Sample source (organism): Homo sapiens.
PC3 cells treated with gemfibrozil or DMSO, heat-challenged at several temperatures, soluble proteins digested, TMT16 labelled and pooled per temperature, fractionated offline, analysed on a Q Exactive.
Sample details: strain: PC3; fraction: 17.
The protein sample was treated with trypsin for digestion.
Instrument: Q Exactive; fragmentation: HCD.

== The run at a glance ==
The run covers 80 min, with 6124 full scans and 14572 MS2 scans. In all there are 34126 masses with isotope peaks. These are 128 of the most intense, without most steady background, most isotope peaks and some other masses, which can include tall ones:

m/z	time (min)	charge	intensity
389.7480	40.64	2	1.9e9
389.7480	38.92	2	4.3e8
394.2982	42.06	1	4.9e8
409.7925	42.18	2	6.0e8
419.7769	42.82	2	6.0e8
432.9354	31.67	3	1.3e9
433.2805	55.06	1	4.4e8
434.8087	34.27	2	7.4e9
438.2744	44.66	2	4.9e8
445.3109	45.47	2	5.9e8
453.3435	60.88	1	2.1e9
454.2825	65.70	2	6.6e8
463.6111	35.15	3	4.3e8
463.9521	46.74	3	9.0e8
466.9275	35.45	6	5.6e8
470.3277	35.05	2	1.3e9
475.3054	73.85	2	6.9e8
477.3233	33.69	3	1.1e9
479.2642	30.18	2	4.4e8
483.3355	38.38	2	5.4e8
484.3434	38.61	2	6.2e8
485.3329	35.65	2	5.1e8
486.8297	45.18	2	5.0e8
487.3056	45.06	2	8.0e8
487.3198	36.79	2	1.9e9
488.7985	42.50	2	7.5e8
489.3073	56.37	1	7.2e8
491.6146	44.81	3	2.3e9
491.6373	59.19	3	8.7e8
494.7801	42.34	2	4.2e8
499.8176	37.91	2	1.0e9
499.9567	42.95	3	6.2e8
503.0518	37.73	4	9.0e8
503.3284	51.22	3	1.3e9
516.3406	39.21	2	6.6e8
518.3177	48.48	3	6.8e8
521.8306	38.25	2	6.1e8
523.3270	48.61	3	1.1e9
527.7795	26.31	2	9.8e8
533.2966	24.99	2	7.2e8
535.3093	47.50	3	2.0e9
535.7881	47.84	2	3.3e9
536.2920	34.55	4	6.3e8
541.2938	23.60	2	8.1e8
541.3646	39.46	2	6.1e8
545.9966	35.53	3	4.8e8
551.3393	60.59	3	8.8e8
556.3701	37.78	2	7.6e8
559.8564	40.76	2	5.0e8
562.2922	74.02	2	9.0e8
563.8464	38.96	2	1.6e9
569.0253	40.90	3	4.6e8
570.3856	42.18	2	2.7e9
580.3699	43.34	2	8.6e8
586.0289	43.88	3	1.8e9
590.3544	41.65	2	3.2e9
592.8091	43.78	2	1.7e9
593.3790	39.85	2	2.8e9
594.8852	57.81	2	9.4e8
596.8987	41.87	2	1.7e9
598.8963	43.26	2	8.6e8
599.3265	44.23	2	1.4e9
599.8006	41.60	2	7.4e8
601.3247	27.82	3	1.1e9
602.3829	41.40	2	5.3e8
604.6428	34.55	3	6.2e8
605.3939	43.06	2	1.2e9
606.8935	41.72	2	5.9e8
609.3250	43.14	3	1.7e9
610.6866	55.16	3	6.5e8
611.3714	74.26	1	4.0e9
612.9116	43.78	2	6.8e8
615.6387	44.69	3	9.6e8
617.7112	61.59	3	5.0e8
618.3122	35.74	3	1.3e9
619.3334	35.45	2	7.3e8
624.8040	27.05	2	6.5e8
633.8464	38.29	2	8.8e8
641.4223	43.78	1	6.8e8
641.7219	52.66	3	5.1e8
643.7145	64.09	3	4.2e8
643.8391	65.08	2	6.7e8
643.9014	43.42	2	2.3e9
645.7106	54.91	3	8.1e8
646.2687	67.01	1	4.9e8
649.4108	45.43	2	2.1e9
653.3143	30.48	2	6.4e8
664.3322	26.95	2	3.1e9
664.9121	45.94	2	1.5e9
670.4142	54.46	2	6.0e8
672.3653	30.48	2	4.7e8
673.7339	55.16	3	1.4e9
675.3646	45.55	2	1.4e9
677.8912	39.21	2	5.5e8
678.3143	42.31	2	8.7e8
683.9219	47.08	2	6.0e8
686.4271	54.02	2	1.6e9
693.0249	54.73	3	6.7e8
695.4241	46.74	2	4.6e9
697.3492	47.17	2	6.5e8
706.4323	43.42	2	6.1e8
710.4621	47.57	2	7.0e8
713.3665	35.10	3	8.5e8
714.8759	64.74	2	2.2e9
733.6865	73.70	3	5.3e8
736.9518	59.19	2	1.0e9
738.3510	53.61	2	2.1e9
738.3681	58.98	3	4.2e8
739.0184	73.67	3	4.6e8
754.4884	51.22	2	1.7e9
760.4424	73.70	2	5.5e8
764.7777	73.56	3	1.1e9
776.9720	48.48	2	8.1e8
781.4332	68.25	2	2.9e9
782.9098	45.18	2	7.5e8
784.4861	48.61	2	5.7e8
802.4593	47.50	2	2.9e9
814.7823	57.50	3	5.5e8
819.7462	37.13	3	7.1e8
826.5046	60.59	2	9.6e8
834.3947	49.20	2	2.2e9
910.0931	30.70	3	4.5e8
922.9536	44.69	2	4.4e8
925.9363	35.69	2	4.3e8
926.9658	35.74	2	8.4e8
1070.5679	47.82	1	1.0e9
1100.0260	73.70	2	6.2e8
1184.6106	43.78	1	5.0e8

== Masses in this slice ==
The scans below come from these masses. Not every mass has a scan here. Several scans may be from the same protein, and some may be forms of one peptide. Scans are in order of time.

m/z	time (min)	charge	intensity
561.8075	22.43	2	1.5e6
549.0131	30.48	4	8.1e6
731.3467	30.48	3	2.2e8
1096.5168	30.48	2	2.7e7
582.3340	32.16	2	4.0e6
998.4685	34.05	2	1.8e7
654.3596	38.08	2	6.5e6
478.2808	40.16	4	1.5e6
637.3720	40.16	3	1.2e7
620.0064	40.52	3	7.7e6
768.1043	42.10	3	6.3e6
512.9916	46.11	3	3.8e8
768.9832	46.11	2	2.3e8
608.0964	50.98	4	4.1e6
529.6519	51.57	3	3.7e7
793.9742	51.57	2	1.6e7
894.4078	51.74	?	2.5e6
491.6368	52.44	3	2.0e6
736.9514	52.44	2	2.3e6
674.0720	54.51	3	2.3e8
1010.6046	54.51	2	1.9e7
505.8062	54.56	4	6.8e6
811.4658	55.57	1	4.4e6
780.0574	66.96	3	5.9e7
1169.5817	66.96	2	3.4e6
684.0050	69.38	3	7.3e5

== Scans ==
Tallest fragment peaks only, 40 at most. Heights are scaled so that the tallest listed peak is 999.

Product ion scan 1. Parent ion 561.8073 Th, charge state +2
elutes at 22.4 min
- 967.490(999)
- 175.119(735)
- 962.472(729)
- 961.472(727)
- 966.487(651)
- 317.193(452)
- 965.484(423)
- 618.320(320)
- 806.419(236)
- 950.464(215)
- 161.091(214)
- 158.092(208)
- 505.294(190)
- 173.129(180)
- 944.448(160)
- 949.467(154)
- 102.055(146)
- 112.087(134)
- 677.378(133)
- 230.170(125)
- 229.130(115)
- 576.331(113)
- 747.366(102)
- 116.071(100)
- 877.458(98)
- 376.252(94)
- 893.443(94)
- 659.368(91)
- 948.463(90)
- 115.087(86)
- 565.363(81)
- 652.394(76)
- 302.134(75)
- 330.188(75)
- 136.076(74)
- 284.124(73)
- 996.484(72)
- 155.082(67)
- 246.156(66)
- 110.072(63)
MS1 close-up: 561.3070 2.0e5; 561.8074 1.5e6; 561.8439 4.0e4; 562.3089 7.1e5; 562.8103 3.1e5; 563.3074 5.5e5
Sequence: [+304.2071]-AEATEAAR (0.99)
Protein: Plectin (PLEC, Q15149)
Ions assigned:
102.055: imm(E)
112.087: imm(R-NH3)
158.092: y1-NH3+
175.119: y1+
229.130: y2-NH3+
246.156: y2+
284.124: int(EAT-H2O)
302.134: int(EAT)
317.193: y3+
376.252: b1+
505.294: b2+
576.331: b3+
618.320: y6+
659.368: b4-H2O+
677.378: b4+
747.366: y7+
806.419: b5+
877.458: b6+

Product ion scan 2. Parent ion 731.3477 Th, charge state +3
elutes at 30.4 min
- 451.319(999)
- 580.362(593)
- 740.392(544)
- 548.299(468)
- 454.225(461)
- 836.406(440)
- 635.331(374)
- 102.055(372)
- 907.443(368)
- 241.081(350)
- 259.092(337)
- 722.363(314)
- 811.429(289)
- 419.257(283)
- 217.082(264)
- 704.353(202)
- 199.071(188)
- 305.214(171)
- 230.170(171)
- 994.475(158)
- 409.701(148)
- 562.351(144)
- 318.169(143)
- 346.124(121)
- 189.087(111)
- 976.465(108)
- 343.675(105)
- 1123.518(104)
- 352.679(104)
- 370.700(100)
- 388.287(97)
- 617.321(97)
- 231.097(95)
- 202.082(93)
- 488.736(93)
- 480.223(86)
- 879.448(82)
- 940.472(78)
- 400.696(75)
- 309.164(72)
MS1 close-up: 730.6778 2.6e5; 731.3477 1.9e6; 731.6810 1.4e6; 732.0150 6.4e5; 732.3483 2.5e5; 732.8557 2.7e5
Sequence: [+304.2071]-NESSNASEEEAC[+57.0215]EK[+304.2071] (0.99)
Protein: Ran-binding protein 3 (RANBP3, Q9H6Z4)
Ions assigned:
102.055: imm(E)
189.087: int(ES-CO)
199.071: int(ES-H2O)
202.082: int(SN)
217.082: int(ES)
231.097: int(EE-CO)
241.081: int(EE-H2O)
259.092: int(EE)
305.214: tag ion
346.124: int(SEE)
370.700: y3++
419.257: b1+
451.319: y1+
548.299: b2+
562.351: y2-H2O+
580.362: y2+
617.321: b3-H2O+
635.331: b3+
704.353: b4-H2O+
722.363: b4+
740.392: y3+
811.429: y4+
836.406: b5+
879.448: a6+
907.443: b6+
940.472: y5+
976.465: b7-H2O+
994.475: b7+
1123.518: b8+

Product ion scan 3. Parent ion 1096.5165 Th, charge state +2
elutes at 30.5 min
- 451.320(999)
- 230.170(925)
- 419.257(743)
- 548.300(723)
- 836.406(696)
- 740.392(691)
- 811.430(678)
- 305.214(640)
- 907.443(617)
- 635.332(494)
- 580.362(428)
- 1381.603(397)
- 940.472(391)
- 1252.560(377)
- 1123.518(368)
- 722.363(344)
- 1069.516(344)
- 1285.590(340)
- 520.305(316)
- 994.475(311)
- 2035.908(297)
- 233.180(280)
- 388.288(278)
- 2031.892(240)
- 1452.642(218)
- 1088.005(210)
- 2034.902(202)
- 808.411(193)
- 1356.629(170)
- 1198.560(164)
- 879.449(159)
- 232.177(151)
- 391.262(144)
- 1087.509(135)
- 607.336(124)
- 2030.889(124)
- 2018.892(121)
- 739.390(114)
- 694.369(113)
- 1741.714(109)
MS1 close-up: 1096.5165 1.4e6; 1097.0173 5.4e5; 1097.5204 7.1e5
The same neutral mass as scan 2, in a different charge state and at about the same time. Recurring here: scan 2's b6+, b7+, b8+, y1+, y2+, y3+, y4+ and y5+.
Sequence: [+304.2071]-NESSNASEEEAC[+57.0215]EK[+304.2071] (0.99)
Protein: Ran-binding protein 3 (RANBP3, Q9H6Z4)
Ions assigned:
305.214: tag ion
391.262: a1+
419.257: b1+
451.320: y1+
520.305: a2+
548.300: b2+
580.362: y2+
607.336: a3+
635.332: b3+
694.369: a4+
722.363: b4+
740.392: y3+
808.411: a5+
811.430: y4+
836.406: b5+
879.449: a6+
907.443: b6+
940.472: y5+
994.475: b7+
1069.516: y6+
1087.509: precursor-H2O++
1088.005: precursor-NH3++
1123.518: b8+
1198.560: y7+
1252.560: b9+
1285.590: y8+
1356.629: y9+
1381.603: b10+
1452.642: b11+
1741.714: b13+

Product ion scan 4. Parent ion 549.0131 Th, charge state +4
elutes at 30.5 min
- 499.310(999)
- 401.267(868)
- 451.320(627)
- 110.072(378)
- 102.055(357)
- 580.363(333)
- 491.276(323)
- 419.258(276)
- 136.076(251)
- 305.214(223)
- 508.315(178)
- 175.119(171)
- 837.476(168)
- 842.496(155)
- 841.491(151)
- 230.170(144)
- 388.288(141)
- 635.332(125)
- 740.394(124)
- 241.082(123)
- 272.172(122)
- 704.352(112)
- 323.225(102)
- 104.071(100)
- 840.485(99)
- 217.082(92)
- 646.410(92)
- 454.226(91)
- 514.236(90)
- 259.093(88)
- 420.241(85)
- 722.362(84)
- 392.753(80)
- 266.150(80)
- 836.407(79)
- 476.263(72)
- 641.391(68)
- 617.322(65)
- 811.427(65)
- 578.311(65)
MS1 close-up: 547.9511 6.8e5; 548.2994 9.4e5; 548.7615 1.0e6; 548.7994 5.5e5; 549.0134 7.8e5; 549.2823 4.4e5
Sequence: [+304.2071]-NESSNASEEEAC[+57.0215]EK[+304.2071] via the M+1 peak (0.99)
Protein: Ran-binding protein 3 (RANBP3, Q9H6Z4)
Ions assigned:
102.055: imm(E)
305.214: tag ion
419.258: b1+
451.320: y1+
580.363: y2+
617.322: b3-H2O+
635.332: b3+
704.352: b4-H2O+
722.362: b4+
740.394: y3+
811.427: y4+
836.407: b5+

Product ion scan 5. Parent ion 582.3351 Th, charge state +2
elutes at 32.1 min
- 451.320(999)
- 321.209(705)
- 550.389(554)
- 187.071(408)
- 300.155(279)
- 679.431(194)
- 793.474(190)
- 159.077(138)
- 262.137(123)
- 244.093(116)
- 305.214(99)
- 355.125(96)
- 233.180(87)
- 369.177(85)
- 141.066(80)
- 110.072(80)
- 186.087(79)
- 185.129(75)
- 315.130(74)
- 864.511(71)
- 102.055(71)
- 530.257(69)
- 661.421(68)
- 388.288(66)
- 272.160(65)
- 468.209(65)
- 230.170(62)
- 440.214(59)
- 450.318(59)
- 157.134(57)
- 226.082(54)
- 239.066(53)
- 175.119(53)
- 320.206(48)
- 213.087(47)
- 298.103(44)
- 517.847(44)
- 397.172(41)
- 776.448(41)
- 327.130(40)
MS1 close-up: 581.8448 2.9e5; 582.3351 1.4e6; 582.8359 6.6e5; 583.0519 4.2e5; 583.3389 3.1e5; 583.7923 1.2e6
Sequence: GELANEVK[+304.2071] (0.99)
Protein: Myosin-9 (MYH9, P35579)
Ions assigned:
102.055: imm(E)
157.134: int(LA-CO)
159.077: a2+
185.129: int(LA)
186.087: int(AN)
187.071: b2+
226.082: int(NE-H2O)
244.093: int(NE)
272.160: a3+
300.155: b3+
305.214: tag ion
315.130: int(ANE)
451.320: y1+
468.209: b5-NH3+
550.389: y2+
661.421: y3-H2O+
679.431: y3+
776.448: y4-NH3+
793.474: y4+
864.511: y5+

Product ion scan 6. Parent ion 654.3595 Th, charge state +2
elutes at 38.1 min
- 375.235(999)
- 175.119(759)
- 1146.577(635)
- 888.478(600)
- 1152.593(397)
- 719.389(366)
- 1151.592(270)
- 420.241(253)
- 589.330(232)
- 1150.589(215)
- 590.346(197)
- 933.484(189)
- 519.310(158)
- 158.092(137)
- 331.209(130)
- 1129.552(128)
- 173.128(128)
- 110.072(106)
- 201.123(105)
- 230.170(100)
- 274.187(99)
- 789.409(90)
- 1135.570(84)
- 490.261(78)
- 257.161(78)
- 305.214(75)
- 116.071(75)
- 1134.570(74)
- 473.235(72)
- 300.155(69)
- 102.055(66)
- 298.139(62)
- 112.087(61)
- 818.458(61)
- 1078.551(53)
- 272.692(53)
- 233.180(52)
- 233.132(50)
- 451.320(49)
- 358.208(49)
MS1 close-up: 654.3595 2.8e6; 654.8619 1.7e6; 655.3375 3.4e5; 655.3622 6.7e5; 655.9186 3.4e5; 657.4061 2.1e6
Sequence: [+304.2071]-DVAEVDTVR (0.99)
Protein: Plectin (PLEC, Q15149)
Ions assigned:
102.055: imm(E)
112.087: imm(R-NH3)
158.092: y1-NH3+
173.128: int(TV-CO)
175.119: y1+
201.123: int(TV)
257.161: y2-NH3+
274.187: y2+
300.155: int(VAE)
305.214: tag ion
358.208: y3-NH3+
375.235: y3+
420.241: b1+
473.235: y4-NH3+
490.261: y4+
519.310: b2+
589.330: y5+
590.346: b3+
719.389: b4+
789.409: y7+
818.458: b5+
888.478: y8+
933.484: b6+

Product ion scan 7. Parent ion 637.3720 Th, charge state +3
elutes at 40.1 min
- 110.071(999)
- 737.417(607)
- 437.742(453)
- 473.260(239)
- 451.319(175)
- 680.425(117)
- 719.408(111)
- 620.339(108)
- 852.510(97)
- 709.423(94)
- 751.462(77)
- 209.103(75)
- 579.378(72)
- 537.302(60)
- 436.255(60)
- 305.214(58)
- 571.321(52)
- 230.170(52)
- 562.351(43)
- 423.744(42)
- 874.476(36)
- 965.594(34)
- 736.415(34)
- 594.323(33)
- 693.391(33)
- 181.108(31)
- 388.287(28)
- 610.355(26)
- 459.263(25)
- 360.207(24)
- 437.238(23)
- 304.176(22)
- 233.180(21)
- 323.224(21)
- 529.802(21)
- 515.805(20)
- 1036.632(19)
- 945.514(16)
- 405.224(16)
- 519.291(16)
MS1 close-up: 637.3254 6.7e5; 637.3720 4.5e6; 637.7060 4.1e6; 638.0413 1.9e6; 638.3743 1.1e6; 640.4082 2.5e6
Sequence: [+304.2071]-MTTVHAITATQK[+304.2071] (0.99)
Protein: Glyceraldehyde-3-phosphate dehydrogenase (GAPDH, P04406)
Ions assigned:
110.071: imm(H)
181.108: int(HA-CO)
209.103: int(HA)
305.214: tag ion
436.255: b1+
437.742: b5++
451.319: y1+
473.260: b6++
519.291: b2-H2O+
529.802: b7++
537.302: b2+
562.351: y2-NH3+
571.321: b8-H2O++
579.378: y2+
610.355: a3+
620.339: b3-H2O+
680.425: y3+
709.423: a4+
719.408: b4-H2O+
737.417: b4+
751.462: y4+
852.510: y5+
874.476: b5+
945.514: b6+
965.594: y6+
1036.632: y7+

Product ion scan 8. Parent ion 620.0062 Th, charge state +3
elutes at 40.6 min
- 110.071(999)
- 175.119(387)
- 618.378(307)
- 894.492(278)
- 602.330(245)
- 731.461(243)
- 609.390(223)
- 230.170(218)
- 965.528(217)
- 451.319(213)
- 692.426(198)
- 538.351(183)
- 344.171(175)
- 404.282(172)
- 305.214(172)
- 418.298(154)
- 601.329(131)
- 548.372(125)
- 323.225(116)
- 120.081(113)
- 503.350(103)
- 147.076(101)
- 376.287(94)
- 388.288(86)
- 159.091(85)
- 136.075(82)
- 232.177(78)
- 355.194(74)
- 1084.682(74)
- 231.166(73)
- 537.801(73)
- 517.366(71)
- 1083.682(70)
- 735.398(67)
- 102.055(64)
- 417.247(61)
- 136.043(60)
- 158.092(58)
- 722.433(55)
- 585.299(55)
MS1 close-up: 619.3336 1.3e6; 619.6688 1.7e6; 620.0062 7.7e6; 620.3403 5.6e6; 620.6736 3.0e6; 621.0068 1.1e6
Sequence: [+304.2071]-VVDLM[+31.9898]AHM[+15.9949]ASK[+304.2071] (0.85)
Protein: Glyceraldehyde-3-phosphate dehydrogenase (GAPDH, P04406)
Ions assigned:
110.071: imm(H)
305.214: tag ion
376.287: a1+
404.282: b1+
451.319: y1+
503.350: b2+
538.351: y2+
609.390: y3+
618.378: b3+
692.426: y4-CH4SO+
731.461: b4+
894.492: b5+
965.528: b6+

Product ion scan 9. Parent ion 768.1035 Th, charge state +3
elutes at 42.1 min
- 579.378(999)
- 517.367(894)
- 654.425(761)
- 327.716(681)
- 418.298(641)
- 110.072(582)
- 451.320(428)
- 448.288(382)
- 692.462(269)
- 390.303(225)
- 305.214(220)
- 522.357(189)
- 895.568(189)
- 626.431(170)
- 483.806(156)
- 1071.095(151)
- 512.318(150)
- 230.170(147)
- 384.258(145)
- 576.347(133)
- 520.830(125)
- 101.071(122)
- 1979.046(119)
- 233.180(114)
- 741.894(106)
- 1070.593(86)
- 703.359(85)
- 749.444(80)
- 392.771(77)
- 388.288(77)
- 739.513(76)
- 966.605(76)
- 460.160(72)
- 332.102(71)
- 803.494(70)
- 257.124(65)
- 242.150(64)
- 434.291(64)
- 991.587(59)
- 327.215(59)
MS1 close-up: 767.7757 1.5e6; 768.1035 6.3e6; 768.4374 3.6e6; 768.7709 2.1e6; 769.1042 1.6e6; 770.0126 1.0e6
Sequence: [+304.2071]-IVHIQAGQC[+57.0215]GNQIGAK[+304.2071] (0.50); alternatively [+304.2071]-IVHLQAGQC[+57.0215]GNQIGAK[+304.2071] (0.50)
Protein: Tubulin beta chain (TUBB, P07437) (or a close relative)
Ions assigned (best match):
101.071: imm(Q)
110.072: imm(H)
242.150: int(IQ)
257.124: int(QAG)
305.214: tag ion
327.716: b3++
332.102: int(C[+57.0215]GN)
384.258: b4++
390.303: a1+
418.298: b1+
434.291: y1-NH3+
448.288: b5++
451.320: y1+
460.160: int(QC[+57.0215]GN)
483.806: b6++
512.318: b7++
517.367: b2+
522.357: y2+
576.347: b8++
579.378: y3+
626.431: a3+
654.425: b3+
692.462: y4+
741.894: b11++
803.494: y5-NH3+
895.568: b5+
966.605: b6+
991.587: y7+

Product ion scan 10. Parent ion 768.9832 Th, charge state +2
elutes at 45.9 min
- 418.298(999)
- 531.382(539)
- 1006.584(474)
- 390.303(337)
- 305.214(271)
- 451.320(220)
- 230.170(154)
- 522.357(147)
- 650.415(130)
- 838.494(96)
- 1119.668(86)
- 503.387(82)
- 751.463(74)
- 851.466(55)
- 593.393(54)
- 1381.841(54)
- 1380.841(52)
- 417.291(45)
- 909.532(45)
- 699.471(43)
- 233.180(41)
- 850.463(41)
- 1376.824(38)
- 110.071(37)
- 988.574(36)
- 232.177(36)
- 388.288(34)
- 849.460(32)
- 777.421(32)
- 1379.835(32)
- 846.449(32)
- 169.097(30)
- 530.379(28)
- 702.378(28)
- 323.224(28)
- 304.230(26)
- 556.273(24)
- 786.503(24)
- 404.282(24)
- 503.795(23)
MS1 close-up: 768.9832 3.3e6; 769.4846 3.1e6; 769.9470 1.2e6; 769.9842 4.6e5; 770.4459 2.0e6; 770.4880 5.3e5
Sequence: [+304.2071]-IIPASTGAAK[+304.2071] (0.99)
Protein: Glyceraldehyde-3-phosphate dehydrogenase (GAPDH, P04406) (or a close relative)
Ions assigned:
169.097: int(PA)
305.214: tag ion
390.303: a1+
418.298: b1+
451.320: y1+
503.387: a2+
503.795: y8++
522.357: y2+
531.382: b2+
593.393: y3+
650.415: y4+
699.471: b4+
751.463: y5+
786.503: b5+
838.494: y6+
909.532: y7+
988.574: y8-H2O+
1006.584: y8+
1119.668: y9+

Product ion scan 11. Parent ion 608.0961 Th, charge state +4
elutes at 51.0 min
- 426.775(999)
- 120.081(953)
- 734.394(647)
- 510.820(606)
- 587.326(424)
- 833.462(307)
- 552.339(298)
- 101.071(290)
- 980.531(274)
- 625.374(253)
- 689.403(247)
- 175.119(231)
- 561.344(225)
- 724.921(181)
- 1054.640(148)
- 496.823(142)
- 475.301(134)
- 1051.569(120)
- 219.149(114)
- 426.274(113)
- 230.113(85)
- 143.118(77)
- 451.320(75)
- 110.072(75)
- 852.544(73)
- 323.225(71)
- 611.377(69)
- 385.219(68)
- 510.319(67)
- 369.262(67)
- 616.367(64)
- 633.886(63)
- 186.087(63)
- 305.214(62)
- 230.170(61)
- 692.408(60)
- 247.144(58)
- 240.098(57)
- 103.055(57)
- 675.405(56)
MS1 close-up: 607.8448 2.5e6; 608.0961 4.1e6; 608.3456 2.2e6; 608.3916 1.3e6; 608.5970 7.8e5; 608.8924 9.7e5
Sequence: [+304.2071]-K[+304.2071]DPATQQAFVFGQNLR via the M+1 peak (0.99)
Protein: Ran-binding protein 3 (RANBP3, Q9H6Z4)
Ions assigned:
101.071: imm(Q)
120.081: imm(F)
175.119: y1+
186.087: int(GQ)
219.149: int(FV-CO)
230.113: int(TQ)
247.144: int(FV)
305.214: tag ion
369.262: b1++
385.219: y3-NH3+
426.775: b2++
475.301: b3++
510.820: b4++
552.339: b5-H2O++
561.344: b5++
587.326: y5+
616.367: b6-H2O++
625.374: b6++
689.403: b7++
724.921: b8++
734.394: y6+
833.462: y7+
852.544: b2+
980.531: y8+
1051.569: y9+

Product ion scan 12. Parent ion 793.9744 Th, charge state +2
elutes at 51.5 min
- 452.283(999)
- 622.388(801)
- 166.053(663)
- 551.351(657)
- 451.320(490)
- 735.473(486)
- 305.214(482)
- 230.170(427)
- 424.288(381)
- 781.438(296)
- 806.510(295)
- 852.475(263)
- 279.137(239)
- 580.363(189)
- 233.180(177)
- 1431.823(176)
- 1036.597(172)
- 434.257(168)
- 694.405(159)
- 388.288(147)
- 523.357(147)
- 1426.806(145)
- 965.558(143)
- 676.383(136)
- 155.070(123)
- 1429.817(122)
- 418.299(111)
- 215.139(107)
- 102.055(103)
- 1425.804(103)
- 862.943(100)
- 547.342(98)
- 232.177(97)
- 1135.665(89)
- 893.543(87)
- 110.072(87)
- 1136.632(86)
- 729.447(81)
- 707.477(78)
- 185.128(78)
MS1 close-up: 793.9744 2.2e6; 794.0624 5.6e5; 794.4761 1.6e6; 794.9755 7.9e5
Sequence: [+304.2071]-FVALASNEK[+304.2071] (0.99)
Protein: DNA fragmentation factor subunit alpha (DFFA, O00273)
Ions assigned:
102.055: imm(E)
185.128: int(AL)
305.214: tag ion
424.288: a1+
451.320: y1+
452.283: b1+
523.357: a2+
551.351: b2+
580.363: y2+
622.388: b3+
694.405: y3+
707.477: a4+
735.473: b4+
781.438: y4+
806.510: b5+
852.475: y5+
893.543: b6+
965.558: y6+
1036.597: y7+
1135.665: y8+
1136.632: b8+

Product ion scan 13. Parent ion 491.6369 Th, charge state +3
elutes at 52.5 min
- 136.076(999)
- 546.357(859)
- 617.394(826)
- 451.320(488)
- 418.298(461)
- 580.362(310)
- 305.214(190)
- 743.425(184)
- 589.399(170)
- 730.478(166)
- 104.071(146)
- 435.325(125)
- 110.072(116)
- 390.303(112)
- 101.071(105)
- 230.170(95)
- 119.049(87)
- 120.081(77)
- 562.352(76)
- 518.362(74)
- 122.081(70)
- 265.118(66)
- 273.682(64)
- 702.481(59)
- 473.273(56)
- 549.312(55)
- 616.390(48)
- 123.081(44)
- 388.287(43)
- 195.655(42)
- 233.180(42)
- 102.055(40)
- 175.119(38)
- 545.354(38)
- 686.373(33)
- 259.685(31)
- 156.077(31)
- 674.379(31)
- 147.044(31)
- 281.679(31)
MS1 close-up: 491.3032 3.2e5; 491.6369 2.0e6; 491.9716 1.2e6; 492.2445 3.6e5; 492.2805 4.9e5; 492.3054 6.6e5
Sequence: [+304.2071]-LQALYEK[+304.2071] (0.99)
Protein: L-2-hydroxyglutarate dehydrogenase, mitochondrial (L2HGDH, Q9H9P8)
Ions assigned:
101.071: imm(Q)
102.055: imm(E)
136.076: imm(Y)
281.679: y2-H2O++
305.214: tag ion
390.303: a1+
418.298: b1+
451.320: y1+
518.362: a2+
546.357: b2+
562.352: y2-H2O+
580.362: y2+
589.399: a3+
617.394: b3+
702.481: a4+
730.478: b4+
743.425: y3+

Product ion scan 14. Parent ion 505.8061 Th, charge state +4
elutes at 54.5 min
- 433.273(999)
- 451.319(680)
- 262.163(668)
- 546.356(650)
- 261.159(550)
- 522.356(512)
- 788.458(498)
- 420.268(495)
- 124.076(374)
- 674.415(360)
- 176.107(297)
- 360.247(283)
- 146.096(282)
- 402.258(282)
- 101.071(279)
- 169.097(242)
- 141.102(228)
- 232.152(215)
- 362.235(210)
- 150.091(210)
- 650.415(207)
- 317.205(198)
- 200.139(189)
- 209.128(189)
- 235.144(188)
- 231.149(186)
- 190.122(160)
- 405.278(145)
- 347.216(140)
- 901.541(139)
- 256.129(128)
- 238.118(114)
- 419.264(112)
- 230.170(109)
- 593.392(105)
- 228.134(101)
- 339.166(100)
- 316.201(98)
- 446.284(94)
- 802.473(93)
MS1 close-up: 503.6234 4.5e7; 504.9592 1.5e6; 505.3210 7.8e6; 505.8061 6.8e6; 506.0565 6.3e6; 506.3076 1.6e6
Compared with scan 10, this peptide measures about 483.24 Da heavier. Shared peaks include scan 10's y1+, y2+, y3+ and y4+. Moved by the same mass: scan 10's b1+ to 901.541 (b6+ here).
Sequence: [+304.2071]-GALQNIIPASTGAAK[+304.2071] (0.99)
Protein: Glyceraldehyde-3-phosphate dehydrogenase (GAPDH, P04406)
Ions assigned:
101.071: imm(Q)
141.102: int(PA-CO)
169.097: int(PA)
200.139: int(NI-CO)
228.134: int(NI)
238.118: int(PAS-H2O)
256.129: int(PAS)
362.235: b1+
405.278: a2+
433.273: b2+
451.319: y1+
522.356: y2+
546.356: b3+
593.392: y3+
650.415: y4+
674.415: b4+
788.458: b5+
901.541: b6+

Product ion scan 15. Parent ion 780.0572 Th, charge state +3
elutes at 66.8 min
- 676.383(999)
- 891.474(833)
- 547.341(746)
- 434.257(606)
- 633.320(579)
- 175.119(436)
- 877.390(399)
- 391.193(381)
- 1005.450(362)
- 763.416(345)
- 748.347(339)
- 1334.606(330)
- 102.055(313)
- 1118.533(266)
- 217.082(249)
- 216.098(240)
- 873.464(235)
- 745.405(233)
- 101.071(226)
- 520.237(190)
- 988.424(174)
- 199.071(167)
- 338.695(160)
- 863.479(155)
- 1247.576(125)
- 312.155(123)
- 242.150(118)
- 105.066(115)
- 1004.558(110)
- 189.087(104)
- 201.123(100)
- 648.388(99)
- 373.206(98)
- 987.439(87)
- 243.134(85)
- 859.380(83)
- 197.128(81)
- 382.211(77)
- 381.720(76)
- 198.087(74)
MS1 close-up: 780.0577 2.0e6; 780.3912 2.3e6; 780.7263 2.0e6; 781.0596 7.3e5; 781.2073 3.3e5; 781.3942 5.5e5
Sequence: [+304.2071]-ELESQISELQEDLESER (0.99)
Protein: Myosin-9 (MYH9, P35579)
Ions assigned:
101.071: imm(Q)
102.055: imm(E)
175.119: y1+
189.087: int(ES-CO)
198.087: int(SQ-H2O)
199.071: int(ES-H2O)
201.123: int(IS)
216.098: int(SQ)
217.082: int(ES)
242.150: int(QI)
243.134: int(LE)
391.193: y3+
434.257: b1+
520.237: y4+
547.341: b2+
633.320: y5+
648.388: a3+
676.383: b3+
745.405: b4-H2O+
748.347: y6+
763.416: b4+
859.380: y7-H2O+
863.479: a5+
873.464: b5-H2O+
877.390: y7+
891.474: b5+
987.439: y8-H2O+
988.424: y8-NH3+
1004.558: b6+
1005.450: y8+
1118.533: y9+
1247.576: y10+
1334.606: y11+

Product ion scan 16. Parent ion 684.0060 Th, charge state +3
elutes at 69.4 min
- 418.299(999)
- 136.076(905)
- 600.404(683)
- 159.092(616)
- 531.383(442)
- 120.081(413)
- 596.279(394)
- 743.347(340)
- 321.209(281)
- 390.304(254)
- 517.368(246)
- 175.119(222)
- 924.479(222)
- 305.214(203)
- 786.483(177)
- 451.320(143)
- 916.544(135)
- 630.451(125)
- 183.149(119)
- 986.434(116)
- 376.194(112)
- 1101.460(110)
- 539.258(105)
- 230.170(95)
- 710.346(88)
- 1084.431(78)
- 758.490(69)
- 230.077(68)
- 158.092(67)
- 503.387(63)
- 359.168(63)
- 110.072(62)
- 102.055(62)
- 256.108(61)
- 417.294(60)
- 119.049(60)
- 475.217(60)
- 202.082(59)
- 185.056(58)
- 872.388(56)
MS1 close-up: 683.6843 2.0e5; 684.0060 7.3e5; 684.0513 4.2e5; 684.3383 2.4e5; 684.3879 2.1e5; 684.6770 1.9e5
Sequence: [+304.2071]-LIS[-18.0106]WYDNEFGYSNR (0.90)
Protein: Glyceraldehyde-3-phosphate dehydrogenase (GAPDH, P04406)
Ions assigned:
102.055: imm(E)
120.081: imm(F)
136.076: imm(Y)
158.092: y1-NH3+
159.092: imm(W)
175.119: y1+
202.082: int(SN)
230.077: int(DN)
256.108: int(S[-18.0106]W)
305.214: tag ion
359.168: y3-NH3+
376.194: y3+
390.304: a1+
418.299: b1+
503.387: a2+
531.383: b2+
539.258: y4+
596.279: y5+
600.404: b3+
743.347: y6+
758.490: a4+
786.483: b4+
872.388: y7+
986.434: y8+
1084.431: y9-NH3+
1101.460: y9+

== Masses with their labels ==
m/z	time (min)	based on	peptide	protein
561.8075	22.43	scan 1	[+304.2071]-AEATEAAR	PLEC
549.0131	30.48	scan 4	[+304.2071]-NESSNASEEEAC[+57.0215]EK[+304.2071] via the M+1 peak	RANBP3
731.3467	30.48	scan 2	[+304.2071]-NESSNASEEEAC[+57.0215]EK[+304.2071]	RANBP3
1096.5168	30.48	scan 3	[+304.2071]-NESSNASEEEAC[+57.0215]EK[+304.2071]	RANBP3
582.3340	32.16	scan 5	GELANEVK[+304.2071]	MYH9
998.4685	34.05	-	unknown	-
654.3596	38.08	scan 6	[+304.2071]-DVAEVDTVR	PLEC
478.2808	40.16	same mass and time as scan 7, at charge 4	[+304.2071]-MTTVHAITATQK[+304.2071]	GAPDH
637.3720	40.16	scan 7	[+304.2071]-MTTVHAITATQK[+304.2071]	GAPDH
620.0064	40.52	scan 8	[+304.2071]-VVDLM[+31.9898]AHM[+15.9949]ASK[+304.2071]	GAPDH
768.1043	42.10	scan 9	[+304.2071]-IVHIQAGQC[+57.0215]GNQIGAK[+304.2071] (I or L uncertain)	TUBB (or a close relative)
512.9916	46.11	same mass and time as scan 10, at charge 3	[+304.2071]-IIPASTGAAK[+304.2071]	GAPDH (or a close relative)
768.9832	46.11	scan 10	[+304.2071]-IIPASTGAAK[+304.2071]	GAPDH (or a close relative)
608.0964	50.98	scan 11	[+304.2071]-K[+304.2071]DPATQQAFVFGQNLR via the M+1 peak	RANBP3
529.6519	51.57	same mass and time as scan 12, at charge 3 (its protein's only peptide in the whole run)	[+304.2071]-FVALASNEK[+304.2071]	DFFA (rests on one peptide)
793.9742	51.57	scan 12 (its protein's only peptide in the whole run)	[+304.2071]-FVALASNEK[+304.2071]	DFFA (rests on one peptide)
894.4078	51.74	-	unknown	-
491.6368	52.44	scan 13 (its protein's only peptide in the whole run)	[+304.2071]-LQALYEK[+304.2071]	L2HGDH (rests on one peptide)
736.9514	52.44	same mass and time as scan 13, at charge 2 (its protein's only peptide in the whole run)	[+304.2071]-LQALYEK[+304.2071]	L2HGDH (rests on one peptide)
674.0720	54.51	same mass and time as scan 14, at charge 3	[+304.2071]-GALQNIIPASTGAAK[+304.2071]	GAPDH
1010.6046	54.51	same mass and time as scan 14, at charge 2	[+304.2071]-GALQNIIPASTGAAK[+304.2071]	GAPDH
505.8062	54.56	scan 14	[+304.2071]-GALQNIIPASTGAAK[+304.2071]	GAPDH
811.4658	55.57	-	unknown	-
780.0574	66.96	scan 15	[+304.2071]-ELESQISELQEDLESER	MYH9
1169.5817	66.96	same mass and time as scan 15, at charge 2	[+304.2071]-ELESQISELQEDLESER	MYH9
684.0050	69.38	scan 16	[+304.2071]-LIS[-18.0106]WYDNEFGYSNR	GAPDH

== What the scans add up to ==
- Scans 1 and 6: 2 peptides of Plectin (PLEC, Q15149). These scans cover residues 2351-2358 and 3146-3154 of its 4684 residues.
- Scans 2, 3, 4 and 11: 2 peptides of Ran-binding protein 3 (RANBP3, Q9H6Z4). These scans cover residues 238-267 of its 567 residues.
- Scans 5 and 15: 2 peptides of Myosin-9 (MYH9, P35579). These scans cover residues 1108-1124 and 1227-1234 of its 1960 residues.
- Scans 7, 8, 10, 14 and 16: 5 peptides of Glyceraldehyde-3-phosphate dehydrogenase (GAPDH, P04406). These scans cover residues 175-186, 201-215 and 310-334 of its 335 residues. 1 of the peptides could also come from a close relative.